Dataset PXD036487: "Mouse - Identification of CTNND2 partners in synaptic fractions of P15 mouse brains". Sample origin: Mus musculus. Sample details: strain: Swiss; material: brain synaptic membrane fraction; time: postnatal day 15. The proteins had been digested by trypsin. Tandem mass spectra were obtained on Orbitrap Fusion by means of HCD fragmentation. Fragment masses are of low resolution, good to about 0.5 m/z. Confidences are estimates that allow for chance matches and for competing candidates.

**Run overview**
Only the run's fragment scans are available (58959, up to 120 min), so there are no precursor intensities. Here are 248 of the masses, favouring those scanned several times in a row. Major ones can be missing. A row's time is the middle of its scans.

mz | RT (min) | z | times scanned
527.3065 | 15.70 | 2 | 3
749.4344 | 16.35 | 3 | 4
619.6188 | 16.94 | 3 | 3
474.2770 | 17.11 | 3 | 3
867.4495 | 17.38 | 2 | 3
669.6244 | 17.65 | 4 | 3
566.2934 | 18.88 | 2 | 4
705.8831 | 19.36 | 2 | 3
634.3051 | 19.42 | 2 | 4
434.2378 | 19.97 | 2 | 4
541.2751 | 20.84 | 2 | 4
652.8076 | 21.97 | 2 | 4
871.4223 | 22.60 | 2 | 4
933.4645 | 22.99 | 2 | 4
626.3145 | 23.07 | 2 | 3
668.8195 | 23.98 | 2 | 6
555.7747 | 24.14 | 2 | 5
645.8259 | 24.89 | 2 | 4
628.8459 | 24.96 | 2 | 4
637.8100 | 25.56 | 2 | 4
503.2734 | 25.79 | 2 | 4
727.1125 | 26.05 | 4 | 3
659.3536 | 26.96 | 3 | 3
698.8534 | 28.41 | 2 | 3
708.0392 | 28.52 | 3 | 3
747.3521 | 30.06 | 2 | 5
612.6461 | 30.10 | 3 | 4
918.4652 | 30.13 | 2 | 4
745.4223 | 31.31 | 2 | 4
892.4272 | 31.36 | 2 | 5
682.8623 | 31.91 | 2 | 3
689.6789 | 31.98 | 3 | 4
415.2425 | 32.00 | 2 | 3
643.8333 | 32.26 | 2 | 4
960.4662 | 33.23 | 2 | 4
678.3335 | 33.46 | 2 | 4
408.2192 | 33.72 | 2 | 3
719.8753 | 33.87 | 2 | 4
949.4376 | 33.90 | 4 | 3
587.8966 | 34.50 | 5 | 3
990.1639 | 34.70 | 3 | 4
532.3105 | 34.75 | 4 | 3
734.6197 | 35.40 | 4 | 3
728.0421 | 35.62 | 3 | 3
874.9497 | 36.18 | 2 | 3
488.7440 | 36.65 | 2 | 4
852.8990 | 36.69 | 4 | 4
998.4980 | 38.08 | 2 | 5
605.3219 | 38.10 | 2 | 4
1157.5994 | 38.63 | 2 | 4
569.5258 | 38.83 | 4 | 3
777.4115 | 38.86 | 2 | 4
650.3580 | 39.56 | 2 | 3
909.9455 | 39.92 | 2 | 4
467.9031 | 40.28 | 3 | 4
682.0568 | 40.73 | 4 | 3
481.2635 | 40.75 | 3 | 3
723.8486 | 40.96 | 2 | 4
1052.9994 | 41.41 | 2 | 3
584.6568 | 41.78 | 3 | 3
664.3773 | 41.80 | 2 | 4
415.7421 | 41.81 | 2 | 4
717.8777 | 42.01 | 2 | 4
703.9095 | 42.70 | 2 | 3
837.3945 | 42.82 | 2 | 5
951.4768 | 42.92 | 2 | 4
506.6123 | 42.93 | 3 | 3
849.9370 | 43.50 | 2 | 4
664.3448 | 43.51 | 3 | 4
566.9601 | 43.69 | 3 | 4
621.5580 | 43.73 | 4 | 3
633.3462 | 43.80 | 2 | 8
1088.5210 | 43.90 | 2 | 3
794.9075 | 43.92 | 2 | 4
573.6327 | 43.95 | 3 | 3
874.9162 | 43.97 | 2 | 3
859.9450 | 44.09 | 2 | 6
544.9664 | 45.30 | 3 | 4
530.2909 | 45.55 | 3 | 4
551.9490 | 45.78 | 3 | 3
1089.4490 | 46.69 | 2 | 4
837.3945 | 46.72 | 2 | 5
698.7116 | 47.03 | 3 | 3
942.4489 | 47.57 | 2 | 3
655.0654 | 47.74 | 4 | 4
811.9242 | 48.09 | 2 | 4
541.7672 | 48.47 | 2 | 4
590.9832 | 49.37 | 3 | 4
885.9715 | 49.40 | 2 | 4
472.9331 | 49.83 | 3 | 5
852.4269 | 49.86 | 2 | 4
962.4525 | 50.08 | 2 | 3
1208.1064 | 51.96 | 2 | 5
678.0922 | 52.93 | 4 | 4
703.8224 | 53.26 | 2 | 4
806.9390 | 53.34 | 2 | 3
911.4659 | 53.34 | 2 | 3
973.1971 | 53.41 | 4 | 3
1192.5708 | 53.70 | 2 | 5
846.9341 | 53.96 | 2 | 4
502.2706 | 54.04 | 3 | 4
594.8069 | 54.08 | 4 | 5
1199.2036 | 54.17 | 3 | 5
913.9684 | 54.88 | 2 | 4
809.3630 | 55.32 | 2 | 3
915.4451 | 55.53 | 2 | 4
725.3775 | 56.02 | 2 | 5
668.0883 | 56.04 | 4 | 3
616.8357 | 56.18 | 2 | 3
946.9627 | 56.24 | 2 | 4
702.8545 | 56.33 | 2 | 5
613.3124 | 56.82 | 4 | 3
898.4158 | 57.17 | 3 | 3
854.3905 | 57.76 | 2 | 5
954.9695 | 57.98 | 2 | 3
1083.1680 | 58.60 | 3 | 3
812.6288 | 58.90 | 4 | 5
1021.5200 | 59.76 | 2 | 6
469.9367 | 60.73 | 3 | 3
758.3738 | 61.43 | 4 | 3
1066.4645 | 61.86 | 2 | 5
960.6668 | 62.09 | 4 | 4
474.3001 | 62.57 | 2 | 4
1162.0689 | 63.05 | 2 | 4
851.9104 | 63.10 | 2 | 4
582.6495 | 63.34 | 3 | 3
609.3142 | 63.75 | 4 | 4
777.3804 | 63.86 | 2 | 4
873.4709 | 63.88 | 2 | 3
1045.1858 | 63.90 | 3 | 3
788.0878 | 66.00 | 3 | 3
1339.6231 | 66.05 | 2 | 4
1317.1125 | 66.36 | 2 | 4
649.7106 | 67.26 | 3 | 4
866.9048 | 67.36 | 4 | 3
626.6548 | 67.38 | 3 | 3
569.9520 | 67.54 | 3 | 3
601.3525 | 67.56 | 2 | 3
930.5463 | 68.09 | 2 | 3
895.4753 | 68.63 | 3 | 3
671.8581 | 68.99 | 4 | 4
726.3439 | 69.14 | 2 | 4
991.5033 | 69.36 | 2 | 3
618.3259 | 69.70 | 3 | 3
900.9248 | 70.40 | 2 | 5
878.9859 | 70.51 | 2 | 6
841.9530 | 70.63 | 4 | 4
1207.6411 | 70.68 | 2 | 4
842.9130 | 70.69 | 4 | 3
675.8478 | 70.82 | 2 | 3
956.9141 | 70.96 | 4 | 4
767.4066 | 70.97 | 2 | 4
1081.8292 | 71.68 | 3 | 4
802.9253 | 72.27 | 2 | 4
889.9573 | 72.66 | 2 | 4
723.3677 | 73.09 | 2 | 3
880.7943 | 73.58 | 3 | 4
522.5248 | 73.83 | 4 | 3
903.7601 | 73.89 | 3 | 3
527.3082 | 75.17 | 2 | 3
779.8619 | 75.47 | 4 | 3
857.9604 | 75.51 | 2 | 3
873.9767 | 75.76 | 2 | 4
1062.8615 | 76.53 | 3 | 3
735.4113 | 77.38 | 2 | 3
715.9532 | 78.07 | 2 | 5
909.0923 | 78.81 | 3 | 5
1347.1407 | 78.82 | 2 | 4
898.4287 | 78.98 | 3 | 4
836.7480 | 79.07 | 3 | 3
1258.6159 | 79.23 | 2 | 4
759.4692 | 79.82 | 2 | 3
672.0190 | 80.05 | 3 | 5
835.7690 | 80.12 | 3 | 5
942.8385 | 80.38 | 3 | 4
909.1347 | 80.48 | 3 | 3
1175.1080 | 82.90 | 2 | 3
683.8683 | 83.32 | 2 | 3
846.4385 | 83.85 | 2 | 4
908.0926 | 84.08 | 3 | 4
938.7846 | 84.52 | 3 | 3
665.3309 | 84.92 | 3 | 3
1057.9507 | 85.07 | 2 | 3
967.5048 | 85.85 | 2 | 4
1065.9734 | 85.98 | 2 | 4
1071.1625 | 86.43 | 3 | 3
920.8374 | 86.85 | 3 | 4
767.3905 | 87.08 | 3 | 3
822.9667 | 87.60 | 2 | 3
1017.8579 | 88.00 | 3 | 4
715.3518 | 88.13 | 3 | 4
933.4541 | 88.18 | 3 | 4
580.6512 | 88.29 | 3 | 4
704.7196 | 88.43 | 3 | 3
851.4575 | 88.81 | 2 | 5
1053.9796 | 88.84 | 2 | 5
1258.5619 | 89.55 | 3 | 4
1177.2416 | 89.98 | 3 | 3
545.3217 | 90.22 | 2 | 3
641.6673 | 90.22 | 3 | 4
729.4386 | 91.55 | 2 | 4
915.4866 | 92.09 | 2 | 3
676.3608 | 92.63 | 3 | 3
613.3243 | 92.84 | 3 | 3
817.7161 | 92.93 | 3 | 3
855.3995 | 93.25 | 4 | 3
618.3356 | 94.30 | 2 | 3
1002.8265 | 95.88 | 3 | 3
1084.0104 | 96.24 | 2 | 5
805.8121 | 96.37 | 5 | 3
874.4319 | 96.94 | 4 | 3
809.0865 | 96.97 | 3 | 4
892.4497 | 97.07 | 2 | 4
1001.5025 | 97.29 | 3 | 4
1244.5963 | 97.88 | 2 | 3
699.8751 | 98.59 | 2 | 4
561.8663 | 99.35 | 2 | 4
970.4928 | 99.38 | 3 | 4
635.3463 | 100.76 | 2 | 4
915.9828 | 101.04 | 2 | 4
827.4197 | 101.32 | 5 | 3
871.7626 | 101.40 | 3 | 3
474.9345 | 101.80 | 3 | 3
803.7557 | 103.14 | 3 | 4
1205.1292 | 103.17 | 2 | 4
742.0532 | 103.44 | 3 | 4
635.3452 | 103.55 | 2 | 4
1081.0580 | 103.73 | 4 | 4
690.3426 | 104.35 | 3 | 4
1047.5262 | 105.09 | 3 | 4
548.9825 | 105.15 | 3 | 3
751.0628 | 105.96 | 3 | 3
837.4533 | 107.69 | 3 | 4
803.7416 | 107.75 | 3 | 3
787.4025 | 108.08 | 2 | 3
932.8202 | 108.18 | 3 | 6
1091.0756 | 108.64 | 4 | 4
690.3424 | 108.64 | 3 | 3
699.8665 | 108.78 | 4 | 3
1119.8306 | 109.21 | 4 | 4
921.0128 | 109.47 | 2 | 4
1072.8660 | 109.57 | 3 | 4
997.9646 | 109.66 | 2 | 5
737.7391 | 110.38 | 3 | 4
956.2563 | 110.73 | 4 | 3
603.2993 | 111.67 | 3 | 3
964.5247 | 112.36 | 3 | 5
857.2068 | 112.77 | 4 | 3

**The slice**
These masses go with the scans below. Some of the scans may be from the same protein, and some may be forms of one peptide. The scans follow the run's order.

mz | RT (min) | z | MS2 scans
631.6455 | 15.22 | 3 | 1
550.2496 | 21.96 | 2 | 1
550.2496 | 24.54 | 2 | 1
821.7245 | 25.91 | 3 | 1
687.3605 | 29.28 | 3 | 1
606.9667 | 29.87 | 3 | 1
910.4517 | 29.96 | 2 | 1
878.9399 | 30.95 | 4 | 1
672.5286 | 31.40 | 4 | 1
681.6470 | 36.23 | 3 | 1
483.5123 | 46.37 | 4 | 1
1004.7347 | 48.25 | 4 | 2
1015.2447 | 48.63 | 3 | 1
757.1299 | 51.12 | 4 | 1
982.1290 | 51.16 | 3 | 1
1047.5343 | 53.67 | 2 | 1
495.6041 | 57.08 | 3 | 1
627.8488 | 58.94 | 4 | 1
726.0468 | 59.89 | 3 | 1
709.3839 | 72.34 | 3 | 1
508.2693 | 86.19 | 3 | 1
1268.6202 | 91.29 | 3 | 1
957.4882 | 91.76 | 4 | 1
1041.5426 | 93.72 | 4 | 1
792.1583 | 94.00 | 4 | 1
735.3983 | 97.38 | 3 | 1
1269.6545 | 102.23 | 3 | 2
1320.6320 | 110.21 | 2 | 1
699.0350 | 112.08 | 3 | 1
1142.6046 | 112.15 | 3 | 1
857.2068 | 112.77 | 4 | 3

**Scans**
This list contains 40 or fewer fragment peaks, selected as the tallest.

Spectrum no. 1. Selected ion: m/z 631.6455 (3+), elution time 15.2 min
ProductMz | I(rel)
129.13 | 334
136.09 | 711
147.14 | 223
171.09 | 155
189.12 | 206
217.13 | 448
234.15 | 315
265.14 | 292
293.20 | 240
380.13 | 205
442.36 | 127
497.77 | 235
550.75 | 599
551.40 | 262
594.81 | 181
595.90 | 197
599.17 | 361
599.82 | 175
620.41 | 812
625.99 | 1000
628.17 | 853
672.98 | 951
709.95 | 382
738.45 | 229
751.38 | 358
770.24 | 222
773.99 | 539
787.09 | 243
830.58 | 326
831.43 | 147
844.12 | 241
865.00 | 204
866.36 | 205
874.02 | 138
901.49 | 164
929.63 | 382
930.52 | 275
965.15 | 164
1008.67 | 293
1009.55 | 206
Ions assigned: 147.14: y1 | 234.15: y2 | 550.75: y14+++ | 129.13: b2 | 866.36: b8 | 497.77: b9++ | 738.45: b13++ | 773.99: b14++ | 830.58: b15++ | 865.00: b16-H2O++ | 874.02: b16++ or y15-H2O++ | 625.99: precursor-H2O+++
Candidate: AGDLRSEHQSHQEAISK
Confidence: 99%

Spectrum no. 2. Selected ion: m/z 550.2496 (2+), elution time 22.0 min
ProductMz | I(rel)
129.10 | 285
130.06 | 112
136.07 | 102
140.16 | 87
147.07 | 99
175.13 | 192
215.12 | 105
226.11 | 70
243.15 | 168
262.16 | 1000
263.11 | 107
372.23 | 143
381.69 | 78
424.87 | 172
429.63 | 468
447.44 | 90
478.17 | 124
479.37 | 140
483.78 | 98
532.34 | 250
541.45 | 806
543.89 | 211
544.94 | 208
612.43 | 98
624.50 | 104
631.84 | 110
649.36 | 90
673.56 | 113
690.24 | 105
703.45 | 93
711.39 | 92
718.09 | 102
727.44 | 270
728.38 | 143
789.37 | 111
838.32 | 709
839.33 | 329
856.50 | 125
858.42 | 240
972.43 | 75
Ions assigned: 175.13: b2 | 129.10: y1-H2O | 147.07: y1 or a2 | 262.16: y2 or b3 | 838.32: y7 or b8 | 541.45: precursor-H2O++
Candidate: ACSVFQMADK
Confidence: 85%

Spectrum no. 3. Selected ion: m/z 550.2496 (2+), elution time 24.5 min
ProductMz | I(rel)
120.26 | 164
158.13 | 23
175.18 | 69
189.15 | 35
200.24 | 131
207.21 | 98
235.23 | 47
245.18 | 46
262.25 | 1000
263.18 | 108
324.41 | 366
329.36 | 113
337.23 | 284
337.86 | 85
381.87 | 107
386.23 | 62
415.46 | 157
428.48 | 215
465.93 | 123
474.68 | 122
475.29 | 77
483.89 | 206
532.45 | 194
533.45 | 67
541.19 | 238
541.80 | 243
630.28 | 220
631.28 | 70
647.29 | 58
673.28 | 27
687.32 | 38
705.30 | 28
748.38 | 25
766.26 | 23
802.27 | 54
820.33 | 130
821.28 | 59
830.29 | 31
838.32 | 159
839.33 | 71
Ions assigned: 175.18: b2 | 158.13: b2-NH3 | 262.25: y2 or b3 | 820.33: b8-H2O or y7-H2O | 838.32: b8 or y7 | 541.19: precursor-H2O++ | 120.26: immonium F
Candidate: ACSVFQMADK
Confidence: 30%

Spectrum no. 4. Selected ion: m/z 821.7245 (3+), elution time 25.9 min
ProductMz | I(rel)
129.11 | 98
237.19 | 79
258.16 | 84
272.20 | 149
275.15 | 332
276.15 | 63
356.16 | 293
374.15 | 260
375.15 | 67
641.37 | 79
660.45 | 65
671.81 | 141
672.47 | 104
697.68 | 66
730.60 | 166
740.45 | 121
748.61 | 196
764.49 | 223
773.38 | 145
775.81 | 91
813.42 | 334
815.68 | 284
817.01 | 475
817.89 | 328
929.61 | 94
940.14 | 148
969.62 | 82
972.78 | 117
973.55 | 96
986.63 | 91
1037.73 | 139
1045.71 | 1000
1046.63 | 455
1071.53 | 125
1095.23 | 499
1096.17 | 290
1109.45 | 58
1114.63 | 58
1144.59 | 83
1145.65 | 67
Ions assigned: 929.61: y7 | 1144.59: y9 | 641.37: y10++ | 940.14: y16++ | 1045.71: y18++ | 1095.23: y19++ | 730.60: y19+++ | 275.15: b2 | 374.15: b3 | 660.45: b12++ | 1109.45: b19++ | 773.38: b20+++ | 356.16: b3-H2O | 129.11: y1-H2O or b2-H2O++ | 815.68: precursor-H2O+++ | 375.15: b3 iso1 | 1145.65: y9 iso1
Candidate: HHVPNPSNGELHSQYHGYYVK
Confidence: 90%

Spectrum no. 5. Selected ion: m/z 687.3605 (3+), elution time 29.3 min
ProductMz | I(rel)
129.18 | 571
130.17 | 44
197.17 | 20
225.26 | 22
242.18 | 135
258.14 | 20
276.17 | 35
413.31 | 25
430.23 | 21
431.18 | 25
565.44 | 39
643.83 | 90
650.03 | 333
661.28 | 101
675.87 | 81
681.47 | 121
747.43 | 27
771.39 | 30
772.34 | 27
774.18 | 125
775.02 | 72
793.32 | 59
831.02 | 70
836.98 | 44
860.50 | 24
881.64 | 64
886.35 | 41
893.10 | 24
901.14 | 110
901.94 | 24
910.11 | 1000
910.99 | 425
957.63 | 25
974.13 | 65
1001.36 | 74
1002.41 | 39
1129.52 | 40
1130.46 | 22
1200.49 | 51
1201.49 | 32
Ions assigned: 276.17: y2 | 413.31: y3 | 771.39: y7 | 886.35: y8 | 1001.36: y9 | 1129.52: y10 | 565.44: y10++ | 1200.49: y11 | 831.02: y15++ | 881.64: y16++ | 910.11: y17++ | 974.13: y18++ | 650.03: y18+++ | 242.18: b2 | 747.43: b7 | 860.50: b8 | 893.10: b17++ | 957.63: b18++ | 129.18: y1-H2O | 258.14: y2-H2O | 901.14: y17-H2O++ | 643.83: y18-H2O+++ | 774.18: b15++ or y14++ | 681.47: precursor-H2O+++ | 1002.41: y9 iso1 | 1130.46: y10 iso1 | 1201.49: y11 iso1
Candidate: LKGTLSFIAKDDEGATHEK
Confidence: 99%

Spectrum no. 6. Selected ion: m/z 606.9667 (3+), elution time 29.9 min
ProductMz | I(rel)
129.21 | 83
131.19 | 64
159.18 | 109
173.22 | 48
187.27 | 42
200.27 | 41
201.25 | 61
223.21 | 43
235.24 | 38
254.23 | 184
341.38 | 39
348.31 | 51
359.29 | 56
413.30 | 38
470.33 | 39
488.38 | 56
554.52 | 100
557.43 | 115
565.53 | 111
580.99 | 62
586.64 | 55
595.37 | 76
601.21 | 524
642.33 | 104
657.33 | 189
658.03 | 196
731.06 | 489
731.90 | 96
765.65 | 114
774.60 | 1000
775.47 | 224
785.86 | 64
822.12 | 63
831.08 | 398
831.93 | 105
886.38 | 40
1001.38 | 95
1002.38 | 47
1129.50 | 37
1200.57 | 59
Against scan 5, the neutral mass is about 241.18 Da lighter. Recurring here: that scan's y3, y8, y9, y10, y10++, y11 and y15++.
Ions assigned: 413.30: y3 | 642.33: y6 | 886.38: y8 | 1001.38: y9 | 1129.50: y10 | 565.53: y10++ | 1200.57: y11 | 657.33: y12++ | 731.06: y13++ | 774.60: y14++ | 831.08: y15++ | 554.52: y15+++ | 159.18: b2 | 359.29: b4 | 129.21: y1-H2O | 765.65: y14-H2O++ | 822.12: y15-H2O++ | 254.23: b3-H2O | 488.38: b5-H2O | 131.19: a2 | 1002.38: y9 iso1
Candidate: GTLSFIAKDDEGATHEK
Confidence: 99%

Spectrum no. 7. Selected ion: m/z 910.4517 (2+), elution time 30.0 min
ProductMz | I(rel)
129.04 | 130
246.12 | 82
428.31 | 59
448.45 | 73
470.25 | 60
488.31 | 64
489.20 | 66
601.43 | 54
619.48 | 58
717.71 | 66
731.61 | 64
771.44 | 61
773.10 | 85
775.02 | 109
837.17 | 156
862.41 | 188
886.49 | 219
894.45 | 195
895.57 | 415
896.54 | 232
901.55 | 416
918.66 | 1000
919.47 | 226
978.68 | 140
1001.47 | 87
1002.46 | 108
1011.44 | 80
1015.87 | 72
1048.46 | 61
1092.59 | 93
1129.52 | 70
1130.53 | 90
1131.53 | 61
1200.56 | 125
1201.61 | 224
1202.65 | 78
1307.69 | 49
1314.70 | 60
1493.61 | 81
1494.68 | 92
Ions assigned: 771.44: y7 | 886.49: y8 | 1001.47: y9 | 1129.52: y10 | 1200.56: y11 | 619.48: b6 | 1048.46: b10 | 837.17: b16++ | 129.04: y1-H2O | 488.31: b5-H2O | 489.20: b5-NH3 | 601.43: b6-H2O
Candidate: GTLSFIAKDDEGATHEK picked at isotope +1
Confidence: 90%

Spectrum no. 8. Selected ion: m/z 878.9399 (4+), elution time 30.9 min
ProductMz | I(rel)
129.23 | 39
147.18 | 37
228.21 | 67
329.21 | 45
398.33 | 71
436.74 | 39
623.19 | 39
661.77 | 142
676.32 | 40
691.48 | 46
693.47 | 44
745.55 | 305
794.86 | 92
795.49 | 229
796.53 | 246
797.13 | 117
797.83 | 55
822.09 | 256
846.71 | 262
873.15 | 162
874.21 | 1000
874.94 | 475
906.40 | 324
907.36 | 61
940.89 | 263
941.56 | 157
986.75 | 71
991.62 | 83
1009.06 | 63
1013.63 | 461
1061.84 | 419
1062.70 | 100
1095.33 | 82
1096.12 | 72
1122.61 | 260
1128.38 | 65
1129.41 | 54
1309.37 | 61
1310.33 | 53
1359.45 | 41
Ions assigned: 147.18: y1 | 795.49: y7 | 623.19: y18+++ | 991.62: y19++ | 794.86: y22+++ | 940.89: y26+++ | 1061.84: y29+++ | 1095.33: y30+++ | 228.21: b2 | 329.21: b3 | 691.48: b6 | 1309.37: b24++ | 873.15: b24+++ | 906.40: b25+++ | 1122.61: b31+++ | 129.23: y1-H2O | 1013.63: b18-H2O++ | 874.21: precursor-H2O++++
Candidate: LNTPQHPPEDREDDRGVSQSSSALVPRPSPNK picked at isotope +2
Confidence: 90%

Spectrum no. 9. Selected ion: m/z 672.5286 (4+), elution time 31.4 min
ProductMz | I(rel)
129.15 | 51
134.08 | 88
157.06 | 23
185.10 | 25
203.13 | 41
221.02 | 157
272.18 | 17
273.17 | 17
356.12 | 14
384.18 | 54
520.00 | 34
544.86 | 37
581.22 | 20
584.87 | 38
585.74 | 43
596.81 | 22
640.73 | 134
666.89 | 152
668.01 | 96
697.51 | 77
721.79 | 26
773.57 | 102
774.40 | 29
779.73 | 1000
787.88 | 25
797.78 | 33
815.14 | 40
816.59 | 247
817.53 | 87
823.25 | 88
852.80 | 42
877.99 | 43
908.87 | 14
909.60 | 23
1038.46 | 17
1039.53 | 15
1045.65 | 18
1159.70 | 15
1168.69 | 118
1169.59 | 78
Ions assigned: 134.08: y1 | 221.02: y2 | 157.06: b2 | 721.79: b14++ | 1168.69: b21++ | 779.73: b21+++ | 823.25: b22+++ | 203.13: y2-H2O | 773.57: b21-H2O+++ | 129.15: a2
Candidate: GVGDLRESKVNGDDHHEEDMDMSD
Confidence: 90%

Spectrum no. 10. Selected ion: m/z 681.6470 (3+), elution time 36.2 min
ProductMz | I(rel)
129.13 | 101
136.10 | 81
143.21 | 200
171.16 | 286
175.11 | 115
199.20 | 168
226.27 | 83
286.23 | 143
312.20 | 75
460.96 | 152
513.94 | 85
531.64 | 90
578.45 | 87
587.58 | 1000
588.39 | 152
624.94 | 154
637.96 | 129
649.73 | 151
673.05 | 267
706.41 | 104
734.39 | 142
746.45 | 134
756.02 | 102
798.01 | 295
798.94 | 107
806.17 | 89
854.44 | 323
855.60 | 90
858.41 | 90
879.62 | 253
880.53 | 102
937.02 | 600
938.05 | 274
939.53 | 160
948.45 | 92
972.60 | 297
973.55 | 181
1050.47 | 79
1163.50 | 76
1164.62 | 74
Ions assigned: 175.11: y1 | 858.41: y7 | 624.94: y10++ | 746.45: y12++ | 879.62: y14++ | 937.02: y15++ | 972.60: y16++ | 171.16: b2 | 673.05: y11-H2O++ | 143.21: a2 | 286.23: b3 or y2-NH3 | 798.01: y13++ or b14-H2O++ | 136.10: immonium Y
Candidate: VADYCENNYIQSPDKQR
Confidence: 99%

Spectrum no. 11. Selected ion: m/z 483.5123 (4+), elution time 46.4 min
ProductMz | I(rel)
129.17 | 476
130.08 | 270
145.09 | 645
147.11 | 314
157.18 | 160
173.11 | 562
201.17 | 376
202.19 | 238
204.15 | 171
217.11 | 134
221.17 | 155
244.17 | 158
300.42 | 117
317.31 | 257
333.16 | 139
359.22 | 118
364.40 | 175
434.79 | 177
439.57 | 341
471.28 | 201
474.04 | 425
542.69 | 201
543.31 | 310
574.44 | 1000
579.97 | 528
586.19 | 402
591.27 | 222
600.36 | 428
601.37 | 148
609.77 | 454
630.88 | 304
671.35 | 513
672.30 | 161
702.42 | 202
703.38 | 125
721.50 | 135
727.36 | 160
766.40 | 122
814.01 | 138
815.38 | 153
Ions assigned: 147.11: y1 | 702.42: y6 | 815.38: y7 | 474.04: y8++ | 630.88: y11++ | 471.28: b4 | 600.36: b5 | 671.35: b6 | 766.40: b7-H2O | 129.17: b2++ or y1-H2O | 574.44: y5 or y10++ | 601.37: b5 iso1 | 672.30: b6 iso1
Candidate: KQVDEALSNMIQADKIK
Confidence: 99%

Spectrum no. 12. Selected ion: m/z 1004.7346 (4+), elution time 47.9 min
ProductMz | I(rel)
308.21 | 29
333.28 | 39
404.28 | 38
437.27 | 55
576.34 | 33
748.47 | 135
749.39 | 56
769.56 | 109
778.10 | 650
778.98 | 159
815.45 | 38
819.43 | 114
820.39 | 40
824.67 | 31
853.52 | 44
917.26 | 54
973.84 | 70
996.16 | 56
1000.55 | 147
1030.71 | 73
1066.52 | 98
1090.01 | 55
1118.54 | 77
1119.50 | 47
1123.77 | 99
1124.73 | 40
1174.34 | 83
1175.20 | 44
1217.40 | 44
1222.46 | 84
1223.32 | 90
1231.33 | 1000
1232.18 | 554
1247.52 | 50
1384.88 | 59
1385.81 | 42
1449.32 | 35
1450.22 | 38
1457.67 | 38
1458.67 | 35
Ions assigned: 333.28: y3 | 404.28: y4 | 576.34: y6 | 748.47: y8 | 819.43: y9 | 1118.54: y12 | 1247.52: y13 | 1457.67: y15 | 778.10: y16++ | 824.67: b14++ | 917.26: b16++ | 1030.71: b18++ | 1123.77: b20++ | 1174.34: b21++ | 1231.33: b22++ | 1384.88: b25++ | 1449.32: b26++ | 1066.52: b29+++ or y32-NH3+++ | 749.39: y8 iso1 | 820.39: y9 iso1 | 1119.50: y12 iso1 | 1458.67: y15 iso1
Candidate: FREIQQELSSGRSEGQLNGETNPPIEGNQAGDTAASAR picked at isotope +1
Confidence: 85%

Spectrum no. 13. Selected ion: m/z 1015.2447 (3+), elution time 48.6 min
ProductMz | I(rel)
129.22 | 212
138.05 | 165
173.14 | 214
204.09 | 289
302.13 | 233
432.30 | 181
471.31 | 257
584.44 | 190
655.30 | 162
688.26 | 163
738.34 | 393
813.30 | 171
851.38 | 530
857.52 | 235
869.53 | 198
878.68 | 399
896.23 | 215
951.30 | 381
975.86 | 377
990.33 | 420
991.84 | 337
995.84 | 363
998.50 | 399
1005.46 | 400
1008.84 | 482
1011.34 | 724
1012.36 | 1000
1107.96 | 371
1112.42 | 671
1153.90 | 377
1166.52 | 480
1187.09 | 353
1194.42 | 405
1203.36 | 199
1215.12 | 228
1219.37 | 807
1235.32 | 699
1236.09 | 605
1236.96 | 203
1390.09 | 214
Ions assigned: no assignments
Candidate: no peptide assigned

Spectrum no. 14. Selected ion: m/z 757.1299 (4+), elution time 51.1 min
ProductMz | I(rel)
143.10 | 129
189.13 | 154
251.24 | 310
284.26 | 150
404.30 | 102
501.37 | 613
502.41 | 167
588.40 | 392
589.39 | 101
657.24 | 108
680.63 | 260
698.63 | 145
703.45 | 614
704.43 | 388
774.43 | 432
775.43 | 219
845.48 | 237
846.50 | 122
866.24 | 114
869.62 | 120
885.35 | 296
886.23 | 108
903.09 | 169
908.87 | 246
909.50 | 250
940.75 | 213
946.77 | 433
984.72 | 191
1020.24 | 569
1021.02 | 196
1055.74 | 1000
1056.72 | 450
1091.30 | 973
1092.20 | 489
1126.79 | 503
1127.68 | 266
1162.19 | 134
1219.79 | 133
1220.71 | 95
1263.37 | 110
Ions assigned: 404.30: y4 | 501.37: y5 | 251.24: y5++ | 588.40: y6 | 703.45: y7 | 774.43: y8 | 845.48: y9 | 698.63: y15++ | 885.35: y27+++ | 908.87: y28+++ | 946.77: y29+++ | 189.13: b2 | 984.72: b19++ | 1020.24: b20++ | 680.63: b20+++ | 1055.74: b21++ | 1091.30: b22++ | 1126.79: b23++ | 1162.19: b24++ | 1219.79: b25++ | 1263.37: b26++ | 284.26: b3-H2O | 502.41: y5 iso1 | 589.39: y6 iso1 | 775.43: y8 iso1 | 846.50: y9 iso1
Candidate: TSLASLRSEQSNGSVLHEAAAAAADSPAGTR
Confidence: 90%

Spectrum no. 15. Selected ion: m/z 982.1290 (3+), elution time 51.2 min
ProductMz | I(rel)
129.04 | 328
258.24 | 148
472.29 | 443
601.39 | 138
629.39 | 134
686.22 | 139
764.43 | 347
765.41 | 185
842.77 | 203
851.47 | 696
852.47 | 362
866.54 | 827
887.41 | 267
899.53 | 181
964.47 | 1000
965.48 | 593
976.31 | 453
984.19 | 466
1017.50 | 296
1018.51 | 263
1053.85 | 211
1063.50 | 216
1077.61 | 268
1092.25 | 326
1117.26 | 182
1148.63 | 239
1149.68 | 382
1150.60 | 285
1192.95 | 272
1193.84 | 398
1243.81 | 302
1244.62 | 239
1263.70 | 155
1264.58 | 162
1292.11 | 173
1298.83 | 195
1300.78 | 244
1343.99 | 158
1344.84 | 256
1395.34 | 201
Ions assigned: 472.29: y4 | 601.39: y5 | 764.43: y6 | 851.47: y7 | 964.47: y8 | 1077.61: y9 | 1148.63: y10 | 1263.70: y11 | 984.19: y18++ | 1092.25: y20++ | 1149.68: y21++ | 1192.95: y22++ | 1243.81: y23++ | 1300.78: y24++ | 1343.99: y25++ | 258.24: b3 | 629.39: b7-H2O | 129.04: a2 | 976.31: precursor-H2O+++ | 765.41: y6 iso1 | 852.47: y7 iso1 | 965.48: y8 iso1
Candidate: GVTSNTSDSESSSKGQEDAILSYEPVTR
Confidence: 99%

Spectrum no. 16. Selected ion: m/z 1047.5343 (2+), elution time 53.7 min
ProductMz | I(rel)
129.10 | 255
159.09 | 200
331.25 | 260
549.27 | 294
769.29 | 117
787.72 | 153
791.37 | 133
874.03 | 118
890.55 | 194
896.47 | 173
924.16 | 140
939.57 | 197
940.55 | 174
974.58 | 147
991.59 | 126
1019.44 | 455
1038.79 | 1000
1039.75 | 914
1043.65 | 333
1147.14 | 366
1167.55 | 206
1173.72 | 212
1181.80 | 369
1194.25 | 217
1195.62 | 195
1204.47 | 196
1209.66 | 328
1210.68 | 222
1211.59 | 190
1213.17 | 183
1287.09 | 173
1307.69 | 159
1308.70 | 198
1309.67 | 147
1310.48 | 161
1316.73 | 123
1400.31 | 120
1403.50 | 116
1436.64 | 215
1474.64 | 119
Ions assigned: 549.27: y5 | 791.37: y7 | 890.55: y8 | 1209.66: y11 | 1308.70: y12 | 1436.64: y13 | 1204.47: b11 | 129.10: y1-H2O | 769.29: b7-NH3 | 974.58: b18++ or y18-H2O++ | 1038.79: precursor-H2O++ | 1210.68: y11 iso1 | 1309.67: y12 iso1
Candidate: QSLAEEQVTAFVNKPSMSK
Confidence: 90%

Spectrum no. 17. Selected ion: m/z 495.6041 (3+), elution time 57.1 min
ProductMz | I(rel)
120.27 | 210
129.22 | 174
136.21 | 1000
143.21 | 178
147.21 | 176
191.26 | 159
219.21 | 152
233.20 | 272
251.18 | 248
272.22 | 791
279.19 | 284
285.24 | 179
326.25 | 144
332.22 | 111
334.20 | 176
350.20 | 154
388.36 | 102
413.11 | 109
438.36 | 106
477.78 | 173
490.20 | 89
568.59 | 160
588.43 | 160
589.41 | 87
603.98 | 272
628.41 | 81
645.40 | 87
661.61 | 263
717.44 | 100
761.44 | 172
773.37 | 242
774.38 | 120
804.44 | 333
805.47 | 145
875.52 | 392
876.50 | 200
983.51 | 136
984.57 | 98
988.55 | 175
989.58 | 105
Ions assigned: no assignments
Candidate: unidentified

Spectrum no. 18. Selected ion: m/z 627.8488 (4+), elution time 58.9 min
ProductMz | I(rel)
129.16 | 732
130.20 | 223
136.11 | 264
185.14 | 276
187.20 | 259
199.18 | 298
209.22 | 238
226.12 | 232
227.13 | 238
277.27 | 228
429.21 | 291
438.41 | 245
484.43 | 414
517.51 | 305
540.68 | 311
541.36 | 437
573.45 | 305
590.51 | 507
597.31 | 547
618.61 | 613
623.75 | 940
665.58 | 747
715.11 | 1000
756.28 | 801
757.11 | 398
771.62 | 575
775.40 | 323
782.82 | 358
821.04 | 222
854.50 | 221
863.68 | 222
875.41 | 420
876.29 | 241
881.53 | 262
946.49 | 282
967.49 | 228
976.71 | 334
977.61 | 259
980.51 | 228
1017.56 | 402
Ions assigned: 517.51: y4 | 875.41: y7 | 438.41: y7++ | 946.49: y8 | 1017.56: y9 | 573.45: y10++ | 665.58: y12++ | 715.11: y13++ | 771.62: y14++ | 863.68: y16++ | 976.71: y18++ | 756.28: y21+++ | 429.21: b4 | 967.49: b9 | 484.43: b9++ | 590.51: b11++ | 129.16: y1-H2O | 226.12: b2-NH3 | 854.50: b8 or y16-H2O++ | 876.29: y7 iso1
Candidate: NKGEKPEALIVALQAANEDLRTK
Confidence: 99%

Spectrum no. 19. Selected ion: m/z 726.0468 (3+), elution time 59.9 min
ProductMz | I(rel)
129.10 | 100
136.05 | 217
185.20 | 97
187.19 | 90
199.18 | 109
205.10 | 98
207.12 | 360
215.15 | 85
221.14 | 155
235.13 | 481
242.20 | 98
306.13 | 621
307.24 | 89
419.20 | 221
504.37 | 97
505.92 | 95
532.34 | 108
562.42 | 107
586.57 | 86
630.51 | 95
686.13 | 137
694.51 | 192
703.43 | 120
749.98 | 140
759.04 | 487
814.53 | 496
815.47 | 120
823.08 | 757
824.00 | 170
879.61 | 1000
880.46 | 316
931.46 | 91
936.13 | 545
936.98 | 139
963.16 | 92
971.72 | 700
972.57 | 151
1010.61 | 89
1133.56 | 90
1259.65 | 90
Ions assigned: 703.43: y6 | 931.46: y8 | 1259.65: y12 | 630.51: y12++ | 694.51: y13++ | 759.04: y14++ | 823.08: y15++ | 879.61: y16++ | 936.13: y17++ | 971.72: y18++ | 235.13: b2 | 306.13: b3 | 419.20: b4 | 532.34: b5 | 129.10: y1-H2O | 749.98: y14-H2O++ | 207.12: a2 | 504.37: a5 | 136.05: immonium Y
Candidate: AYALLQEQTGGIIDAEREAK
Confidence: 90%

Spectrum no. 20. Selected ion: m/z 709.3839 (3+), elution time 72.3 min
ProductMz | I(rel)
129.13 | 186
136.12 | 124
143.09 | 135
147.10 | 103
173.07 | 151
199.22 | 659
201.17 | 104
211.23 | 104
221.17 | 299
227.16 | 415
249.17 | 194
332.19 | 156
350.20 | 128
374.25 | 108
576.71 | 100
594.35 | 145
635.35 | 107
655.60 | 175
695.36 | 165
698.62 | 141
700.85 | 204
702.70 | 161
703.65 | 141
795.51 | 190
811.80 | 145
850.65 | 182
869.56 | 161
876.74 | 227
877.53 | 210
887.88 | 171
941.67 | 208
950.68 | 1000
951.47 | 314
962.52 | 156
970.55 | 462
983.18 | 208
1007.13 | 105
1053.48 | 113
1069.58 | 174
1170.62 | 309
Ions assigned: 147.10: y1 | 594.35: y5 | 695.36: y6 | 1053.48: y9 | 950.68: y16++ | 1007.13: y17++ | 227.16: b2 | 795.51: b14++ | 129.13: y1-H2O | 941.67: y16-H2O++ | 199.22: a2 | 374.25: y3 or b3 | 876.74: y15++ or b15++ | 136.12: immonium Y
Candidate: IIFSLEKELETQTGYVQK
Confidence: 99%

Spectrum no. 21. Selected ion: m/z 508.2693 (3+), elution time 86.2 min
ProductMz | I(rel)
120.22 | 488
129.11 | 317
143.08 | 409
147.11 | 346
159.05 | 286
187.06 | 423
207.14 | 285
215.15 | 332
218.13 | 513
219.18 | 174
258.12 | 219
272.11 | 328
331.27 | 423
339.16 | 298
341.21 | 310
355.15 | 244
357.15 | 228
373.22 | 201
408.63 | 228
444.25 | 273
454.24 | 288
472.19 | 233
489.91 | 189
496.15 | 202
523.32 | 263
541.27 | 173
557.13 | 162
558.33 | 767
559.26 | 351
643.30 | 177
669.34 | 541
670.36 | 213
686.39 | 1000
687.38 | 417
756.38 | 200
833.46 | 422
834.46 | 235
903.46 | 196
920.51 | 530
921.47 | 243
Ions assigned: 147.11: y1 | 218.13: y2 | 331.27: y3 | 558.33: y5 | 686.39: y6 | 833.46: y7 | 920.51: y8 | 215.15: b2 | 272.11: b3 | 472.19: b5 | 129.11: y1-H2O | 541.27: y5-NH3 | 669.34: y6-NH3 | 903.46: y8-NH3 | 454.24: b5-H2O | 187.06: a2 | 357.15: a4 | 444.25: y4 or a5 | 120.22: immonium F | 559.26: y5 iso1 | 670.36: y6-NH3 iso1 | 687.38: y6 iso1 | 834.46: y7 iso1 | 921.47: y8 iso1
Candidate: VDGISMSFQNLLAK
Confidence: 99%

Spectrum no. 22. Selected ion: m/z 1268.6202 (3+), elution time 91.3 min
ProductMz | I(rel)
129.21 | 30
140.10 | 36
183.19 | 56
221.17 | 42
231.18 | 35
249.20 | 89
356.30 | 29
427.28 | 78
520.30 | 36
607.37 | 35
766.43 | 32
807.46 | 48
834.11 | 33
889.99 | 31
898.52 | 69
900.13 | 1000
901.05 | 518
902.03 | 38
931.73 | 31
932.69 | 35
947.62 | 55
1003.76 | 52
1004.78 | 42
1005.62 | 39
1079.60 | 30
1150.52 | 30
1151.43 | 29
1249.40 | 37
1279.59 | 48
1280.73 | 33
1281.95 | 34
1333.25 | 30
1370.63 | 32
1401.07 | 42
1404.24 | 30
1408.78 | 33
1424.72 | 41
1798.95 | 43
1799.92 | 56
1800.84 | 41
Ions assigned: 520.30: y4 | 607.37: y5 | 807.46: y7 | 1798.95: y16 | 900.13: y16++ | 356.30: b3 | 427.28: b4 | 766.43: b7 | 1079.60: b11 | 1150.52: b12 | 1279.59: b13 | 1408.78: b14 | 834.11: b16++ | 898.52: b17++ | 1003.76: b19++ | 1280.73: b13 iso1 | 1799.92: y16 iso1
Candidate: KQVAPLENGAAAEEEEEPIPPMSSYCLLAESPYIK
Confidence: 90%

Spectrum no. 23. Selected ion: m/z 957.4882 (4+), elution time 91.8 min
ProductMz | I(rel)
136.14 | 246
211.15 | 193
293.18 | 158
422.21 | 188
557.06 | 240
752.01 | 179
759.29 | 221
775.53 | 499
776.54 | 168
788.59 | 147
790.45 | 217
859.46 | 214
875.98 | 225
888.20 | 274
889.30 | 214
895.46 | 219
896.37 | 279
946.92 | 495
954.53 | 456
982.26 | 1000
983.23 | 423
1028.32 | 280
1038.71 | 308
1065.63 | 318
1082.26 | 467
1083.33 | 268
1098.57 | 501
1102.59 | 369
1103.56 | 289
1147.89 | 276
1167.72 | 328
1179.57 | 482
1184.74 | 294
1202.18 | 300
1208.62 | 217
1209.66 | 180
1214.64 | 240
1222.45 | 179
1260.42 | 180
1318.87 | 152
Ions assigned: 775.53: y7 | 1102.59: y10 | 946.92: y18++ | 982.26: y19++ | 1038.71: y20++ | 1065.63: y31+++ | 1098.57: y32+++ | 293.18: b2 | 422.21: b3 | 759.29: b14++ | 1260.42: y25-H2O++ | 1082.26: y21++ or b21++ | 136.14: immonium Y | 776.54: y7 iso1 | 1103.56: y10 iso1
Candidate: YEEIVLERGNSGLGFSIAGGIDNPHVPDDPGIFITK
Confidence: 90%

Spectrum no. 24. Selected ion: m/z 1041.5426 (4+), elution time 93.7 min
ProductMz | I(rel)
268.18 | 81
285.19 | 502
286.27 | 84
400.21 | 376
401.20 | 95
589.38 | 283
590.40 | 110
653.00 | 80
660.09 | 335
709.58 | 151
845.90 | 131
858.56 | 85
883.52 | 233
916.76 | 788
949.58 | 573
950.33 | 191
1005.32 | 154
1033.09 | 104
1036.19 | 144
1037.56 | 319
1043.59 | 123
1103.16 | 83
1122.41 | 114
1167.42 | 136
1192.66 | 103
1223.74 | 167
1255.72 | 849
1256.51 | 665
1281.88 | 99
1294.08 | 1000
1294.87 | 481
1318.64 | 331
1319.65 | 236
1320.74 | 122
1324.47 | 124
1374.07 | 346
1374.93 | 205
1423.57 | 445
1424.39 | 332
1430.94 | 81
Ions assigned: 589.38: y5 | 858.56: y8 | 1318.64: y12 | 660.09: y12++ | 1255.72: y35+++ | 1294.08: y36+++ | 285.19: b2 | 400.21: b3 | 653.00: b12++ | 1324.47: b24++ | 883.52: b24+++ | 1423.57: b26++ | 949.58: b26+++ | 1036.19: b28+++ | 1192.66: b33+++ | 709.58: b13++ or y13++ | 1374.07: y25++ or b25++ | 401.20: b3 iso1 | 590.40: y5 iso1 | 1319.65: y12 iso1
Candidate: FHDPDSAVVAQHLTNTVFVDRALIVVPYAEGVIPDETK
Confidence: 90%

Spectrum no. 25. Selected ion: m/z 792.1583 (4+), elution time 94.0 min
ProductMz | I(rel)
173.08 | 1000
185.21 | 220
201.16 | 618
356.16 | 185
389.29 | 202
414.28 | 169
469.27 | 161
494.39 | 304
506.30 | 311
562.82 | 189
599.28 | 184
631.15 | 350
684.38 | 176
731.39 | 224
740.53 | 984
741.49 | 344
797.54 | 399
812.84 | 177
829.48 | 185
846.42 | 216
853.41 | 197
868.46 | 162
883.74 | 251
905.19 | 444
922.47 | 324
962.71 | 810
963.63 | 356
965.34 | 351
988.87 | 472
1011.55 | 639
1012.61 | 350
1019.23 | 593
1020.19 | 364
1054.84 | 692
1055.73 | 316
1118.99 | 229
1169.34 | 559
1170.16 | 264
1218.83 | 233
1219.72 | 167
Ions assigned: 414.28: y7++ | 1011.55: y9 | 506.30: y9++ | 562.82: y10++ | 740.53: y13++ | 797.54: y14++ | 905.19: y16++ | 962.71: y17++ | 1019.23: y18++ | 1054.84: y19++ | 1118.99: y20++ | 1169.34: y21++ | 812.84: y22+++ | 201.16: b2 | 829.48: b8 | 599.28: b6-H2O | 883.74: b17-H2O++ | 173.08: a2 | 1218.83: y22++ or b23++ | 1012.61: y9 iso1
Candidate: SILGDMLVTQALDSQNPEELPSPEQLKGR
Confidence: 90%

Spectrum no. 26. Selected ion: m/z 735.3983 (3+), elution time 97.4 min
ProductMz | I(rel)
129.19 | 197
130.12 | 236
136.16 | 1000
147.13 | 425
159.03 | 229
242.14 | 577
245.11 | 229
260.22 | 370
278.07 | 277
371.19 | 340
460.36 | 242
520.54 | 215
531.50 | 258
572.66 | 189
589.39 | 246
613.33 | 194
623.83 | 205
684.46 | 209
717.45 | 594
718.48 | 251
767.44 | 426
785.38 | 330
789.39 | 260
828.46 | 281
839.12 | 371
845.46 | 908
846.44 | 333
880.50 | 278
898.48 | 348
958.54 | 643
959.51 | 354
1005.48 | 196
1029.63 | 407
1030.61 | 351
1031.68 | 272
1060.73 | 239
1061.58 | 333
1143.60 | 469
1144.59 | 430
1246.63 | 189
Ions assigned: 147.13: y1 | 260.22: y2 | 460.36: y4 | 589.39: y5 | 717.45: y6 | 845.46: y7 | 958.54: y8 | 1143.60: y10 | 572.66: y10++ | 242.14: b2 | 371.19: b3 | 613.33: b5 | 684.46: b6 | 785.38: b7 | 898.48: b8 | 1061.58: b9 | 531.50: b9++ | 1246.63: b11 | 623.83: b11++ | 129.19: y1-H2O | 130.12: y1-NH3 | 828.46: y7-NH3 | 767.44: b7-H2O | 880.50: b8-H2O | 1029.63: y9 or b18++ | 136.16: immonium Y | 718.48: y6 iso1 | 846.44: y7 iso1 | 959.51: y8 iso1 | 1144.59: y10 iso1
Candidate: IQELEATLYNALQQETVIK
Confidence: 99%

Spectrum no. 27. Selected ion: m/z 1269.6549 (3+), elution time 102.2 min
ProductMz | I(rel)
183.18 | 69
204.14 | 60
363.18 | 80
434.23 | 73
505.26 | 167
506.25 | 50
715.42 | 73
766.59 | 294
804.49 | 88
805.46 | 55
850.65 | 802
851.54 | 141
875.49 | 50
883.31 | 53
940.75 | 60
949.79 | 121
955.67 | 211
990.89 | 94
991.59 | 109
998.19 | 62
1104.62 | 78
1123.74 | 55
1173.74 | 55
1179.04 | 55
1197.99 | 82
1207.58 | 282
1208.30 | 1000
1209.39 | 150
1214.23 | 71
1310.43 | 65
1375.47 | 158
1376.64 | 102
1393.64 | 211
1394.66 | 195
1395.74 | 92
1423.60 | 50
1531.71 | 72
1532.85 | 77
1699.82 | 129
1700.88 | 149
Ions assigned: 804.49: y8 | 875.49: y9 | 1531.71: y15 | 766.59: y15++ | 1699.82: y17 | 850.65: y17++ | 955.67: y19++ | 990.89: y20++ | 1207.58: y25++ | 991.59: b8 | 1104.62: b9 | 1393.64: b12 | 949.79: b18++ | 998.19: b19++ | 715.42: y7-H2O | 1173.74: b10-H2O | 940.75: b18-H2O++ | 1394.66: b12 iso1 | 1532.85: y15 iso1 | 1700.88: y17 iso1
Candidate: KGEDLDFWLSTTPPPAAAPIPAPSTEELAASTITSPK
Confidence: 90%

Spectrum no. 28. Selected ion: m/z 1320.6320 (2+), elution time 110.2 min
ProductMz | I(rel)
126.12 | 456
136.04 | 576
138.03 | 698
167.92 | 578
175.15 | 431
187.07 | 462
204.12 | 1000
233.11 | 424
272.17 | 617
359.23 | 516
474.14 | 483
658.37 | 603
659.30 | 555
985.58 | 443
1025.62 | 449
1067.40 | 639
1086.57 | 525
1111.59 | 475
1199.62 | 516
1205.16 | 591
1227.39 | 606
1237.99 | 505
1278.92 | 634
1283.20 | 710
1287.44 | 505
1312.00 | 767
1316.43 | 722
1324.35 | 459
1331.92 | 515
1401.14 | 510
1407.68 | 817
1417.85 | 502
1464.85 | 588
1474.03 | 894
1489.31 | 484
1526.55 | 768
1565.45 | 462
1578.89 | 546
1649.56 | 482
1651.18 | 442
Ions assigned: no assignments
Candidate: no confident match

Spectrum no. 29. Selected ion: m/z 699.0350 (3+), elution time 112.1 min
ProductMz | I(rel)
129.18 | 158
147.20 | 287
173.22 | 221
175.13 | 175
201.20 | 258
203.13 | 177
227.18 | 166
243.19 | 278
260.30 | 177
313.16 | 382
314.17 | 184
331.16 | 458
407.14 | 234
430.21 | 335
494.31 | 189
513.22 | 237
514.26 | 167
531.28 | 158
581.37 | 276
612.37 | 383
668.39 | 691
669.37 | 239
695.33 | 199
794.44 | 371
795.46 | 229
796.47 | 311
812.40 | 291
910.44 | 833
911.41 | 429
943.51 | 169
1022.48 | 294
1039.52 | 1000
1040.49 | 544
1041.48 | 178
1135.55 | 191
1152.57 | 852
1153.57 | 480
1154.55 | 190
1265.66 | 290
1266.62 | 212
Ions assigned: 147.20: y1 | 260.30: y2 | 407.14: y3 | 494.31: y4 | 581.37: y5 | 668.39: y6 | 796.47: y7 | 910.44: y8 | 1039.52: y9 | 1152.57: y10 | 1265.66: y11 | 203.13: b2 | 331.16: b3 | 430.21: b4 | 531.28: b5 | 943.51: b9 | 129.18: y1-H2O | 243.19: y2-NH3 | 1022.48: y9-NH3 | 1135.55: y10-NH3 | 313.16: b3-H2O | 513.22: b5-H2O | 612.37: b6-H2O | 812.40: b8-H2O | 175.13: a2 | 669.37: y6 iso1 | 911.41: y8 iso1 | 1040.49: y9 iso1 | 1153.57: y10 iso1 | 1266.62: y11 iso1
Candidate: DSQVTVSIILENQSSSFLK
Confidence: 99%

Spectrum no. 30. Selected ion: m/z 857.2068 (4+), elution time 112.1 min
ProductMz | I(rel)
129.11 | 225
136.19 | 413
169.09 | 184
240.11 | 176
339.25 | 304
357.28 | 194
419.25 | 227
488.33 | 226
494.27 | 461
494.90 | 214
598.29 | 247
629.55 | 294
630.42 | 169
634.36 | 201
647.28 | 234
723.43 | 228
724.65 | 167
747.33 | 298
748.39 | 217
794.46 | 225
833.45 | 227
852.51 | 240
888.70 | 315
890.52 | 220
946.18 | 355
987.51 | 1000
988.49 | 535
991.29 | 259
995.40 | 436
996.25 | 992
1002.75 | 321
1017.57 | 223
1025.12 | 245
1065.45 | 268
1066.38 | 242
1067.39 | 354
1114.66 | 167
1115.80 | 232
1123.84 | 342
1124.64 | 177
Ions assigned: 419.25: y3 | 647.28: y5 | 833.45: y7 | 890.52: y8 | 987.51: y9 | 494.27: y9++ | 888.70: y15++ | 946.18: y16++ | 1002.75: y17++ | 1067.39: y18++ | 1123.84: y19++ | 357.28: b3 | 598.29: b5 | 794.46: b7 | 1025.12: b18++ | 1114.66: y19-H2O++ | 240.11: b2-H2O | 136.19: immonium Y | 988.49: y9 iso1
Candidate: EQVLQPVSAEVLELDIREVYQPGSVLDFPR
Confidence: 99%

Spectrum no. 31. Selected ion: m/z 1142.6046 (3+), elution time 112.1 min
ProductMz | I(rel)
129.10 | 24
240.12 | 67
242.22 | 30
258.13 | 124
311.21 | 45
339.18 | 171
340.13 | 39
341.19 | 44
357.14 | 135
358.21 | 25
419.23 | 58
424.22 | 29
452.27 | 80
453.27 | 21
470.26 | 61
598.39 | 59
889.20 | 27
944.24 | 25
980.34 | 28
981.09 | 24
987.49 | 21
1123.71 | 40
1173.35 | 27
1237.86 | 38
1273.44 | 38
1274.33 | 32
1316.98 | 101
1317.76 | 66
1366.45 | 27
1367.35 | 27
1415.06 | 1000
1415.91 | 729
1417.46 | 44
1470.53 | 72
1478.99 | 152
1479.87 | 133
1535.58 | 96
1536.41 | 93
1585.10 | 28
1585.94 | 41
Same neutral mass as scan 30, in a different charge state and at about the same time. Shared peaks include that scan's b3, b5, y3, y9 and y19++.
Ions assigned: 419.23: y3 | 987.49: y9 | 1123.71: y19++ | 1173.35: y20++ | 1237.86: y21++ | 1273.44: y22++ | 1316.98: y23++ | 1366.45: y24++ | 1415.06: y25++ | 1478.99: y26++ | 1535.58: y27++ | 1585.10: y28++ | 258.13: b2 | 357.14: b3 | 470.26: b4 | 598.39: b5 | 240.12: b2-H2O | 339.18: b3-H2O | 452.27: b4-H2O | 358.21: b3 iso1
Candidate: EQVLQPVSAEVLELDIREVYQPGSVLDFPR
Confidence: 90%

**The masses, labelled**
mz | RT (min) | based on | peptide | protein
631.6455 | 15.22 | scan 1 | AGDLRSEHQSHQEAISK | Jakmip2
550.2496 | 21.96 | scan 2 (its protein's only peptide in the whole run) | ACSVFQMADK | Rigi (rests on one peptide)
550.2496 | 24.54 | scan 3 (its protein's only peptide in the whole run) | ACSVFQMADK (only a guess) | Rigi, if the peptide is right (rests on one peptide)
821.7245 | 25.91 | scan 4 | HHVPNPSNGELHSQYHGYYVK | Jph1
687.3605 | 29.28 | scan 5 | LKGTLSFIAKDDEGATHEK | Ap3d1
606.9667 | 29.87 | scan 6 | GTLSFIAKDDEGATHEK | Ap3d1
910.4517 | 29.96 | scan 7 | GTLSFIAKDDEGATHEK picked at isotope +1 | Ap3d1
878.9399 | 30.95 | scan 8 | LNTPQHPPEDREDDRGVSQSSSALVPRPSPNK picked at isotope +2 | Jph1
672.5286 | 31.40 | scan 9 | GVGDLRESKVNGDDHHEEDMDMSD | Srsf11
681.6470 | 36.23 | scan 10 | VADYCENNYIQSPDKQR | Abi2
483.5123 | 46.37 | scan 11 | KQVDEALSNMIQADKIK | Jakmip2
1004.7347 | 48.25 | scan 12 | FREIQQELSSGRSEGQLNGETNPPIEGNQAGDTAASAR picked at isotope +1 | Son
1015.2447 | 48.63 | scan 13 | unlabelled | -
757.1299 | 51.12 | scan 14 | TSLASLRSEQSNGSVLHEAAAAAADSPAGTR | Jph1
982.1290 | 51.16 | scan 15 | GVTSNTSDSESSSKGQEDAILSYEPVTR | Dlg3
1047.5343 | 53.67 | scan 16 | QSLAEEQVTAFVNKPSMSK | Jph1
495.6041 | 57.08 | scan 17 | unlabelled | -
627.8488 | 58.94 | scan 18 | NKGEKPEALIVALQAANEDLRTK | Jakmip2
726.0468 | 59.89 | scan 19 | AYALLQEQTGGIIDAEREAK | Jakmip2
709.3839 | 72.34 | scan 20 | IIFSLEKELETQTGYVQK | Jakmip2
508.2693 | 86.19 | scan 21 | VDGISMSFQNLLAK | Ap3d1
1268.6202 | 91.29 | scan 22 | KQVAPLENGAAAEEEEEPIPPMSSYCLLAESPYIK | Ap3d1
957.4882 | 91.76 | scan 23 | YEEIVLERGNSGLGFSIAGGIDNPHVPDDPGIFITK | Dlg3
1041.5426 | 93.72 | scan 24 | FHDPDSAVVAQHLTNTVFVDRALIVVPYAEGVIPDETK | Srsf11
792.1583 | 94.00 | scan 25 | SILGDMLVTQALDSQNPEELPSPEQLKGR | Plcd3
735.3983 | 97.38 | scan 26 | IQELEATLYNALQQETVIK | Jakmip2
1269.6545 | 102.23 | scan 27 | KGEDLDFWLSTTPPPAAAPIPAPSTEELAASTITSPK | Ap3d1
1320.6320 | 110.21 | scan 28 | unlabelled | -
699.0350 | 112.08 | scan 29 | DSQVTVSIILENQSSSFLK | Ap3d1
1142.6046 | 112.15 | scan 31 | EQVLQPVSAEVLELDIREVYQPGSVLDFPR | Gnl1
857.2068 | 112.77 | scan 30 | EQVLQPVSAEVLELDIREVYQPGSVLDFPR | Gnl1

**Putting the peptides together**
- Scans 1, 11, 18, 19, 20 and 26: 6 peptides of Janus kinase and microtubule interacting protein 2 (Jakmip2, D3YXK0). These scans cover residues 7-29, 164-197, 219-236, 491-510 and 716-734 of its 820 residues.
- Scans 4, 8, 14 and 16: 4 peptides of Junctophilin-1 (Jph1, Q9ET80). These scans cover residues 161-191, 500-518 and 535-587 of its 660 residues.
- Scans 5, 6, 7, 21, 22, 27 and 29: 6 peptides of AP-3 complex subunit delta-1 (Ap3d1, O54774). These scans cover residues 859-895, 944-978, 990-1008, 1063-1081 and 1120-1133 of its 1199 residues.
- Scans 9 and 24: 2 peptides of Serine and arginine-rich splicing factor 11 (Srsf11, E9Q6E5). These scans cover residues 111-148 and 488-511 of its 511 residues.
- Scans 15 and 23: 2 peptides of Disks large homolog 3 (Dlg3, P70175). These scans cover residues 147-182 and 626-653 of its 849 residues.